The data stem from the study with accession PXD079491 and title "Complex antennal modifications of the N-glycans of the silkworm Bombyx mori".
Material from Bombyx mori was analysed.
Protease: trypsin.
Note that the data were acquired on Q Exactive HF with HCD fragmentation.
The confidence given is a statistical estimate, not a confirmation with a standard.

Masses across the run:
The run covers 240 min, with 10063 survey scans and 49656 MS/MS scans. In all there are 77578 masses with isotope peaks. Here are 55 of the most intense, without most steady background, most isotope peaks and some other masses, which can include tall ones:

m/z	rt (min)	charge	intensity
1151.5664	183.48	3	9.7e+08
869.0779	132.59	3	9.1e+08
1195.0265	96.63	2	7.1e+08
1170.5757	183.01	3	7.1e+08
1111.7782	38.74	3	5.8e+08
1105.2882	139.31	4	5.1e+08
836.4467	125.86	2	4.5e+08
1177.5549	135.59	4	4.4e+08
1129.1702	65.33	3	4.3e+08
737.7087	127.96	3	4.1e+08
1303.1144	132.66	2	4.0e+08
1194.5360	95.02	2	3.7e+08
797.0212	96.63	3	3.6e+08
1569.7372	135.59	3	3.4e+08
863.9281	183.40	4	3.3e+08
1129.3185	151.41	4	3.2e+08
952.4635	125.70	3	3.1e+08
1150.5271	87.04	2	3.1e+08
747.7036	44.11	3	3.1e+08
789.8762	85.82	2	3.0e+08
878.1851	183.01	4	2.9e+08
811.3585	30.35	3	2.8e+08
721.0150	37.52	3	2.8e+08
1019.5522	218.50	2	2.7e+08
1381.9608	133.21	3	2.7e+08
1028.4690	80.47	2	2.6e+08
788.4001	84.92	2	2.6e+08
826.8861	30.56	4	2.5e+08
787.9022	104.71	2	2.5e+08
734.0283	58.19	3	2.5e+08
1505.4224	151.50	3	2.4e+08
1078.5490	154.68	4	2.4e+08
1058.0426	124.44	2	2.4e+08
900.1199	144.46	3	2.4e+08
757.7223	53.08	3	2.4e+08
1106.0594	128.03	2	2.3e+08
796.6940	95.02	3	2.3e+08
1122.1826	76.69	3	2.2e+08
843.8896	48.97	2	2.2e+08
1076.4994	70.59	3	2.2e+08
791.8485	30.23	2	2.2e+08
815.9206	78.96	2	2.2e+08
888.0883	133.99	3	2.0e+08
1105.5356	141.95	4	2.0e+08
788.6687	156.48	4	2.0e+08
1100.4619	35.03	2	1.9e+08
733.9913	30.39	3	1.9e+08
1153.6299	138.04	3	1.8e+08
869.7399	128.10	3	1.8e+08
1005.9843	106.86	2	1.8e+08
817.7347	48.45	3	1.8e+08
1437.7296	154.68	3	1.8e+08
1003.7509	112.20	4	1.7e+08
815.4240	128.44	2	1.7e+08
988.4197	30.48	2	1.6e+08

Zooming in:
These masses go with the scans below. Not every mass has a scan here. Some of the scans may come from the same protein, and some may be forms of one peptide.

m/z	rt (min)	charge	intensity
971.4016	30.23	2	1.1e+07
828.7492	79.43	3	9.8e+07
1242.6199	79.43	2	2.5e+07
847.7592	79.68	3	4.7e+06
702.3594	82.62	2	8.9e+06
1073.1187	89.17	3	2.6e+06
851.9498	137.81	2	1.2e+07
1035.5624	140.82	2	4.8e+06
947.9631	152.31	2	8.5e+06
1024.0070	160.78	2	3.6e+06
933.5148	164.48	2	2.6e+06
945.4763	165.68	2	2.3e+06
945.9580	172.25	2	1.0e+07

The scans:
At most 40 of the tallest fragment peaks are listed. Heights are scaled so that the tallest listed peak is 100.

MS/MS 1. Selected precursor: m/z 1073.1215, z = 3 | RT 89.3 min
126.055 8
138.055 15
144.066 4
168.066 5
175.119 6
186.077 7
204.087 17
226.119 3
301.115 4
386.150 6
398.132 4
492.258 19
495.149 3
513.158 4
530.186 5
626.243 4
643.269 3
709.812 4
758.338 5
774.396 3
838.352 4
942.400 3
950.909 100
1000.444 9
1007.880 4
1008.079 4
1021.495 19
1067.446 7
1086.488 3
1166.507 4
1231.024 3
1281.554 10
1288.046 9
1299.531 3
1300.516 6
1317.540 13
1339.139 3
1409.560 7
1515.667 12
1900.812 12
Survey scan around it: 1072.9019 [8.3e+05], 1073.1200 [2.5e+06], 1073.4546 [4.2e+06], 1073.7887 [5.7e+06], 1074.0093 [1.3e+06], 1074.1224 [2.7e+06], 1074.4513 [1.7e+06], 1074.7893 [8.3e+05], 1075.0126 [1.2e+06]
Annotation: y1 175.119 | internal PGA 226.119 | internal GGAD 301.115 | internal PGAC[Carbamidomethyl] 386.150 | b5-NH3 398.132 | y4 492.258 | b6-NH3 513.158 | b6 530.186 | b7-NH3 626.243 | b7 643.269 | y12 2+ 709.812 | y13 2+ 758.338 | y14 2+ 838.352 | y17-NH3 2+ 942.400 | y17 2+ 950.909 | y18 2+ 1000.444 | precursor-NH3 3+ 1067.446 | y20 2+ 1086.488 | y21 2+ 1166.507 | y22 2+ 1231.024 | y11 1281.554 | y23 2+ 1288.046 | b13-H2O 1299.531 | b13-NH3 1300.516 | b13 1317.540 | y13 1515.667 | y17 1900.812
Leading candidate: DNGGADINEC[Carbamidomethyl]TAVPGAC[Carbamidomethyl]PHGSC[Carbamidomethyl]ENLEPGYR - high, 90%

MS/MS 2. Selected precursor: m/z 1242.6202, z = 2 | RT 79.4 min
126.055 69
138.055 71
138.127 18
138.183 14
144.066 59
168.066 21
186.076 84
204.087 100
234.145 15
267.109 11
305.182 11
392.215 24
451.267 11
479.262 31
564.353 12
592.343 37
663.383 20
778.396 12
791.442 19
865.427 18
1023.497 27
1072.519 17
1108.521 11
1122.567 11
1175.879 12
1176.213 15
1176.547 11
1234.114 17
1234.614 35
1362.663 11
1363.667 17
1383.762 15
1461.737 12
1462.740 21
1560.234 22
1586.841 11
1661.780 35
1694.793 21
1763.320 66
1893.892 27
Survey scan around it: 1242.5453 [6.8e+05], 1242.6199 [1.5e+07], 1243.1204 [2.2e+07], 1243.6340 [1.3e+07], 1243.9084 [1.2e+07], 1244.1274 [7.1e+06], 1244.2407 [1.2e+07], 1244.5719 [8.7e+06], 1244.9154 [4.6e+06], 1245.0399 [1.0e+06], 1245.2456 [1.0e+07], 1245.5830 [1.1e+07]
Annotation: y2 234.145 | y3 305.182 | y4 392.215 | a4 451.267 | b4 479.262 | a5 564.353 | b5 592.343 | b6 663.383 | y8 778.396 | b7 791.442 | y9 865.427 | y11 1023.497 | y12 1122.567 | b12 1362.663 | b12 isotope 1363.667 | b13 1461.737 | b13 isotope 1462.740
Leading candidate: IVEHLAQGEQQEVSASGESLSASK - high, 90%

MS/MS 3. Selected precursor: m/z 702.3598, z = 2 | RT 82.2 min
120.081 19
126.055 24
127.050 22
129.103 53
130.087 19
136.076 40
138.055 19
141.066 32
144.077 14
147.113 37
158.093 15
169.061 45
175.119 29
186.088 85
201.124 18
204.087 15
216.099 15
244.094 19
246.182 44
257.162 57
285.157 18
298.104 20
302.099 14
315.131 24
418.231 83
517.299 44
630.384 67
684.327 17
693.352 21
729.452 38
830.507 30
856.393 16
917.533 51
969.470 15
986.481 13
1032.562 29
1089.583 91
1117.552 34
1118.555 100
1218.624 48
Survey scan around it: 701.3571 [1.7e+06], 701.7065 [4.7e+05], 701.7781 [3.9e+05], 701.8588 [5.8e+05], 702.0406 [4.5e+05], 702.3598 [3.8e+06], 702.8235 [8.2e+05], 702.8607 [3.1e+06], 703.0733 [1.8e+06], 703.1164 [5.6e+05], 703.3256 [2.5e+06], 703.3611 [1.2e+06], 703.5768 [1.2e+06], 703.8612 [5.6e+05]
Annotation: y1-H2O 129.103 | y1-NH3 130.087 | y1 147.113 | a2 158.093 | b2-NH3 169.061 | b2 186.088 | internal TV 201.124 | internal NE-CO 216.099 | internal NE 244.094 | y2 246.182 | b3-NH3 298.104 | internal EGD 302.099 | b3 315.131 | y4 418.231 | y5 517.299 | y6 630.384 | precursor-H2O 2+ 693.352 | y7 729.452 | y8 830.507 | y9 917.533 | b10 986.481 | y10 1032.562 | y11 1089.583 | y12 1218.624
Leading candidate: ANEGDSTVLVGDVK - very high, 99%

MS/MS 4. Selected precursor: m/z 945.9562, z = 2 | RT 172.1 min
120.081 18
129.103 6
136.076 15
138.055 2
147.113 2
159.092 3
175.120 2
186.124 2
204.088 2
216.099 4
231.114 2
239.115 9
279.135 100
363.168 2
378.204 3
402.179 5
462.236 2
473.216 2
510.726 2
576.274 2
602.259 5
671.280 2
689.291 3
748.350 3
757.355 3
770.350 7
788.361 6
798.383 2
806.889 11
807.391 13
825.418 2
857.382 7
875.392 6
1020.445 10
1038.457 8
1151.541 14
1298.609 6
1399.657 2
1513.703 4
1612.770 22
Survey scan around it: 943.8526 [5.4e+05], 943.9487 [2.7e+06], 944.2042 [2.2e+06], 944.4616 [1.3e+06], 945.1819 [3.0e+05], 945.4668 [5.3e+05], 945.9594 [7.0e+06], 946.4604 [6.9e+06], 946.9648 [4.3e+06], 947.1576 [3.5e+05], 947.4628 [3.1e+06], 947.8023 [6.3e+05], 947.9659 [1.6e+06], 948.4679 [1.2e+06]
Annotation: Imm-F 120.081 | Imm-Y 136.076 | internal TN 216.099 | b2 239.115 | y2 279.135 | internal FTN 363.168 | y3 378.204 | b3 402.179 | internal FTNV 462.236 | b4 473.216 | b9-H2O 2+ 510.726 | b10 2+ 576.274 | b5 602.259 | b6-H2O 671.280 | b6 689.291 | b13-H2O 2+ 748.350 | b13 2+ 757.355 | b7-H2O 770.350 | b7 788.361 | b14-NH3 2+ 798.383 | b14 2+ 806.889 | b14 2+ isotope 807.391 | b8-H2O 857.382 | b8 875.392 | b9-H2O 1020.445 | b9 1038.457 | b10 1151.541 | b11 1298.609 | b12 1399.657 | b13 1513.703 | b14 1612.770
Leading candidate: THYAESVSYLFTNVPY - very high, 99%

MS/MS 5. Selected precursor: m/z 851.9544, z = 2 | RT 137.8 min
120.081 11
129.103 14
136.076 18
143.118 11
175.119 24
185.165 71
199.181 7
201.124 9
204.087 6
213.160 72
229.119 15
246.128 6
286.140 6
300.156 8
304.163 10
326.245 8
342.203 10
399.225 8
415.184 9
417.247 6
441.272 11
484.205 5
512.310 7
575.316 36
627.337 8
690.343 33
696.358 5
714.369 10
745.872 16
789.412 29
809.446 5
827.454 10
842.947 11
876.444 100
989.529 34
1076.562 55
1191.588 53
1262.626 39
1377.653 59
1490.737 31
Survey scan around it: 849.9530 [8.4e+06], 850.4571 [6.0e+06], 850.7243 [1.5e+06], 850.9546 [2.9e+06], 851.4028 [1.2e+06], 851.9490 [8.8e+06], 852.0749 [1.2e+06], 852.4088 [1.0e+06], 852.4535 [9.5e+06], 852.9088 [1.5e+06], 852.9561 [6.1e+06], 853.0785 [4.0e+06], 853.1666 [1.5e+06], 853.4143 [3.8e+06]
Annotation: y1 175.119 | a2 185.165 | internal SL 201.124 | b2 213.160 | internal LD 229.119 | internal LDA 300.156 | y2 304.163 | b3 326.245 | internal LLD 342.203 | internal LDAD 415.184 | y3 417.247 | b4 441.272 | b5 512.310 | y5 575.316 | b6 627.337 | y6 690.343 | b7-H2O 696.358 | b7 714.369 | y14 2+ 745.872 | y7 789.412 | b8-H2O 809.446 | b8 827.454 | precursor-H2O 2+ 842.947 | y8 876.444 | y9 989.529 | y10 1076.562 | y11 1191.588 | y12 1262.626 | y13 1377.653 | y14 1490.737
Leading candidate: VLLDADSLSVDSAIER - very high, 99%

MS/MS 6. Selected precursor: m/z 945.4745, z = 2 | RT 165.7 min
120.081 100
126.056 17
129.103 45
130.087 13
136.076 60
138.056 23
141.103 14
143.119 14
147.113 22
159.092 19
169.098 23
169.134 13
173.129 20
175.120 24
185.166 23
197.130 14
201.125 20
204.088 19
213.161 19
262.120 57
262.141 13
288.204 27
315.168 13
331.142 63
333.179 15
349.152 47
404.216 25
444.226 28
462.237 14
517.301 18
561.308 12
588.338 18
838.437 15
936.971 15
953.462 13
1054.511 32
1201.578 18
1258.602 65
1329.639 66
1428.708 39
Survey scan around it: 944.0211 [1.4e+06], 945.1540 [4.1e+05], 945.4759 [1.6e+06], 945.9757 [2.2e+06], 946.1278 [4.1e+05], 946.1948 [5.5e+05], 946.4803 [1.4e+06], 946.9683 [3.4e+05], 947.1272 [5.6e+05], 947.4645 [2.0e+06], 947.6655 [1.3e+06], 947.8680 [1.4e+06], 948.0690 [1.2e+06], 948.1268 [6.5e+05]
Annotation: Imm-F 120.081 | y1-H2O 129.103 | y1-NH3 130.087 | Imm-Y 136.076 | y1 147.113 | internal SI-CO 173.129 | internal IV-CO 185.166 | internal SI 201.125 | internal IV 213.161 | b2 262.120 | y2 262.141 | y3-H2O 315.168 | b3-H2O 331.142 | y3 333.179 | b3 349.152 | y4 404.216 | b4-H2O 444.226 | b4 462.237 | y5 517.301 | b5 561.308 | y6 588.338 | y8 838.437 | y9 953.462 | y10 1054.511 | y11 1201.578 | y12 1258.602 | y13 1329.639 | y14 1428.708
Leading candidate: FNSIVAGFTDSYALAADK - very high, 99%

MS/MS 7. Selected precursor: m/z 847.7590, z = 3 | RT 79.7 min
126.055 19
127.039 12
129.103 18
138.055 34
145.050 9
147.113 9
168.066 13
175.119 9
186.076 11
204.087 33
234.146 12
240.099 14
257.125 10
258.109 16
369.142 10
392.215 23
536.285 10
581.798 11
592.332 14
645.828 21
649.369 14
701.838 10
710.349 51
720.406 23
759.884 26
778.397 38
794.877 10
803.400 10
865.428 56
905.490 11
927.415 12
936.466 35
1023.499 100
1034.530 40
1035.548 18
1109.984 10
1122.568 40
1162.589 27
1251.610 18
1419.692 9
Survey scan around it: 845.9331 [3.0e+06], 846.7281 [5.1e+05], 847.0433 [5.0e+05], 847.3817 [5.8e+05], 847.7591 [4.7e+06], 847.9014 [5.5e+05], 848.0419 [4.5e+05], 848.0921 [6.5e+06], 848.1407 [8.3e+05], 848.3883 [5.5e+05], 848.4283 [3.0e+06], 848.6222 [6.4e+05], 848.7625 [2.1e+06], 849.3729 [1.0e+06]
Against scan 2, this peptide measures about 57.03 Da heavier. Recurring here: that scan's y2, y4, y8, y9, y11 and y12. Shifted by that mass: that scan's b4 to 536.285, b5 to 649.369, b6 to 720.406, b12 to 1419.692.
Annotation: y1-H2O 129.103 | y1 147.113 | y2 234.146 | internal EQ-H2O 240.099 | internal QQ 257.125 | internal EQ 258.109 | y4 392.215 | b4 536.285 | b10 2+ 581.798 | y6 592.332 | b11 2+ 645.828 | b5 649.369 | b12-NH3 2+ 701.838 | b12 2+ 710.349 | b6 720.406 | b13 2+ 759.884 | y8 778.397 | b14 2+ 803.400 | y9 865.428 | b8 905.490 | y10 936.466 | y11 1023.499 | b9 1034.530 | y12 1122.568 | b10 1162.589 | y13 1251.610 | b12 1419.692
Leading candidate: IVEH[Carbamidomethyl]LAQGEQQEVSASGESLSASK - low, 55%; [Carbamidomethyl]-IVEHLAQGEQQEVSASGESLSASK - very low, 10%; IVE[Carbamidomethyl]HLAQGEQQEVSASGESLSASK - very low, 10%; none of these - very low, 25%
Positional isomers that this scan does not fully resolve.

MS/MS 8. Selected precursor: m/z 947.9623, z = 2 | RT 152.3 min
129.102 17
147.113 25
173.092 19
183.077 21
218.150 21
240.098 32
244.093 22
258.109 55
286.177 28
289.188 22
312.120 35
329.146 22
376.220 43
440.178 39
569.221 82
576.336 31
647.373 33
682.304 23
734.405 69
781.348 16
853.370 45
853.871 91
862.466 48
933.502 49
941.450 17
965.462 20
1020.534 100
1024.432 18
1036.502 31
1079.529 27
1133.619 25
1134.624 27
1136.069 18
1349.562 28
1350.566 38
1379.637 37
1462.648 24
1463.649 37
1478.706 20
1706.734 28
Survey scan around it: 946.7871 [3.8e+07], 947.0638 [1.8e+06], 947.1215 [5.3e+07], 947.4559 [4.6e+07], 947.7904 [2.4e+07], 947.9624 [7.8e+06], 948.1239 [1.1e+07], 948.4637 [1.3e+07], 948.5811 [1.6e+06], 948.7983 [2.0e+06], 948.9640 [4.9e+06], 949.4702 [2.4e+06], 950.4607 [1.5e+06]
Annotation: y1-H2O 129.102 | y1 147.113 | b2 173.092 | b3 286.177 | y8 965.462 | y9 1036.502 | y12 1379.637 | y13 1478.706
Leading candidate: TAIMVDDLADTC[Carbamidomethyl]DTILK - high, 90%

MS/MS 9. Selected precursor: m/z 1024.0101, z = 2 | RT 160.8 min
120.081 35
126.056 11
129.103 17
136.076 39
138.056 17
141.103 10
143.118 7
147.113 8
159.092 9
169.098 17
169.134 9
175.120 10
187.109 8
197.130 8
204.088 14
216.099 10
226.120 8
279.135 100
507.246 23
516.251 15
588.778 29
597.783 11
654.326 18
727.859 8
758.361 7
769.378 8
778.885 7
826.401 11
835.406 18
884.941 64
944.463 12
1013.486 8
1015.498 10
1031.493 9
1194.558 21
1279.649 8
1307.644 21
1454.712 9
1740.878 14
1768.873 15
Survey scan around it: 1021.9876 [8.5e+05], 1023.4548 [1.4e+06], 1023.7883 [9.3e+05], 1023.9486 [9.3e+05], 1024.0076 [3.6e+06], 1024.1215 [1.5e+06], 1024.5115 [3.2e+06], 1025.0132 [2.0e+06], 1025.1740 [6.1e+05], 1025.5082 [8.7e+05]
Against scan 4, the neutral mass is about 156.11 Da heavier. Recurring here: that scan's y2. Shifted by that mass: scan 4's b5 to 758.361 (b6 here), b7 to 944.463 (b8 here), b8 to 1031.493 (b9 here), b9 to 1194.558 (b10 here), b10 to 1307.644 (b11 here).
Annotation: Imm-F 120.081 | Imm-Y 136.076 | internal SV-H2O 169.098 | internal VP-CO 169.134 | internal SV 187.109 | internal VP 197.130 | internal TN 216.099 | y2 279.135 | b9-H2O 2+ 507.246 | b9 2+ 516.251 | b10-H2O 2+ 588.778 | b10 2+ 597.783 | b11 2+ 654.326 | b12 2+ 727.859 | b6 758.361 | b13-H2O 2+ 769.378 | b14-H2O 2+ 826.401 | b14 2+ 835.406 | b15 2+ 884.941 | b8 944.463 | b9-H2O 1013.486 | precursor-NH3 2+ 1015.498 | b9 1031.493 | b10 1194.558 | a11 1279.649 | b11 1307.644 | b12 1454.712 | a15 1740.878 | b15 1768.873
Leading candidate: RTHYAESVSYLFTNVPY - very high, 99%

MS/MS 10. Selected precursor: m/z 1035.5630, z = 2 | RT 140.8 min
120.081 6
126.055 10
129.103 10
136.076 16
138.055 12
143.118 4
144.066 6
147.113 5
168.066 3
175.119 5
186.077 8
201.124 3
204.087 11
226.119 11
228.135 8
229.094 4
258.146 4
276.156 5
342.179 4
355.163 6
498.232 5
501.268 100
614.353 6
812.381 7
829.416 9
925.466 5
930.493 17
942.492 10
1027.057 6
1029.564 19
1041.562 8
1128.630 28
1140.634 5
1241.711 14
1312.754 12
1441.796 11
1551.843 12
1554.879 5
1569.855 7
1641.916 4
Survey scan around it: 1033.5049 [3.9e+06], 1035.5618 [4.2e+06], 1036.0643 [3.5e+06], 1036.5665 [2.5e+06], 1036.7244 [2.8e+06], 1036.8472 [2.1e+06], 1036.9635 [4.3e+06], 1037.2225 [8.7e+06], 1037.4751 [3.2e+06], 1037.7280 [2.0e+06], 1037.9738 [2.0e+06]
Annotation: y1-H2O 129.103 | y1 147.113 | internal SL 201.124 | internal PQ 226.119 | b2 228.135 | internal NN 229.094 | y2-H2O 258.146 | y2 276.156 | b3 342.179 | internal PQE 355.163 | b5-H2O 498.232 | y4 501.268 | y5 614.353 | b8-NH3 812.381 | b8 829.416 | b9-NH3 925.466 | y8 930.493 | b9 942.492 | precursor-NH3 2+ 1027.057 | y9 1029.564 | b10 1041.562 | y10 1128.630 | b11 1140.634 | y11 1241.711 | y12 1312.754 | y13 1441.796 | b15-H2O 1551.843 | y14 1554.879 | b15 1569.855 | y15 1641.916
Leading candidate: INNSSLEAIVVTNTIPQEK - very high, 99%

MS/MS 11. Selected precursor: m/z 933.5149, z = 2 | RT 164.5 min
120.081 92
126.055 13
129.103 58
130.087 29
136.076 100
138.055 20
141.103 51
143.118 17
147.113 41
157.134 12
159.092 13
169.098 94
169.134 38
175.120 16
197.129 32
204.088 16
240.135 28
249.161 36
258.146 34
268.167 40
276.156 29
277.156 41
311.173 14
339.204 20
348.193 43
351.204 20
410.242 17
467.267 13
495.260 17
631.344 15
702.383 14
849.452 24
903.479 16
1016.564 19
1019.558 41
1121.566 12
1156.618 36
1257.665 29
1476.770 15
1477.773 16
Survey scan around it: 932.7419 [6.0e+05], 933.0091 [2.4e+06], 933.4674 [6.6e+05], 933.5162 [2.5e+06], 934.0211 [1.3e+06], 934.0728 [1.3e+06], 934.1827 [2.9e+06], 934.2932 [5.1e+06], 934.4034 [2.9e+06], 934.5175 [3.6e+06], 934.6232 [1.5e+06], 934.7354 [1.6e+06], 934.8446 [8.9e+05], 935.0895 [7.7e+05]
Annotation: Imm-F 120.081 | y1-H2O 129.103 | y1-NH3 130.087 | Imm-Y 136.076 | y1 147.113 | a2 249.161 | y2-H2O 258.146 | y2 276.156 | b2 277.156 | b3 348.193 | a4 467.267 | b4 495.260 | y6 631.344 | y7 702.383 | y8 849.452 | b8 903.479 | b9 1016.564 | y10 1019.558 | y11 1156.618 | y12 1257.665 | b14 1476.770 | b14 isotope 1477.773
Leading candidate: IYAFLTHGIFAGNAIEK via the M+1 peak - very high, 99%

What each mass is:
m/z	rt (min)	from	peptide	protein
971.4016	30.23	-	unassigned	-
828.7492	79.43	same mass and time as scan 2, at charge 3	IVEHLAQGEQQEVSASGESLSASK	Exuperantia (Q2F6A0)
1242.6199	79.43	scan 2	IVEHLAQGEQQEVSASGESLSASK	Exuperantia (Q2F6A0)
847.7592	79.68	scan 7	IVEH[Carbamidomethyl]LAQGEQQEVSASGESLSASK (uncertain)	Exuperantia (Q2F6A0), if the peptide is right
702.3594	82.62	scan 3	ANEGDSTVLVGDVK	ribose-phosphate diphosphokinase (Q1HPL4)
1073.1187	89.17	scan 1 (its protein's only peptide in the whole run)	DNGGADINEC[Carbamidomethyl]TAVPGAC[Carbamidomethyl]PHGSC[Carbamidomethyl]ENLEPGYR	Fibrillin-2-like (A0A8R2M7C5) (rests on one peptide)
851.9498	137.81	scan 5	VLLDADSLSVDSAIER	Exuperantia (Q2F6A0)
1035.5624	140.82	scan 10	INNSSLEAIVVTNTIPQEK	ribose-phosphate diphosphokinase (Q1HPL4)
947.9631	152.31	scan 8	TAIMVDDLADTC[Carbamidomethyl]DTILK	ribose-phosphate diphosphokinase (Q1HPL4)
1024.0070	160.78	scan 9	RTHYAESVSYLFTNVPY	ribose-phosphate diphosphokinase (Q1HPL4)
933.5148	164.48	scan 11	IYAFLTHGIFAGNAIEK via the M+1 peak	ribose-phosphate diphosphokinase (Q1HPL4)
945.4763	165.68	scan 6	FNSIVAGFTDSYALAADK	Exuperantia (Q2F6A0)
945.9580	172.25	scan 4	THYAESVSYLFTNVPY	ribose-phosphate diphosphokinase (Q1HPL4)

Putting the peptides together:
- Scans 2, 5 and 6: 3 peptides of Exuperantia (692812, Q2F6A0). These scans cover residues 159-176, 192-207 and 214-237 of its 413 residues. Scan 7 may belong here too.
- Scans 3, 4, 8, 9, 10 and 11: 6 peptides of ribose-phosphate diphosphokinase (733021, Q1HPL4). These scans cover residues 223-236, 239-255, 268-303 and 326-342 of its 342 residues.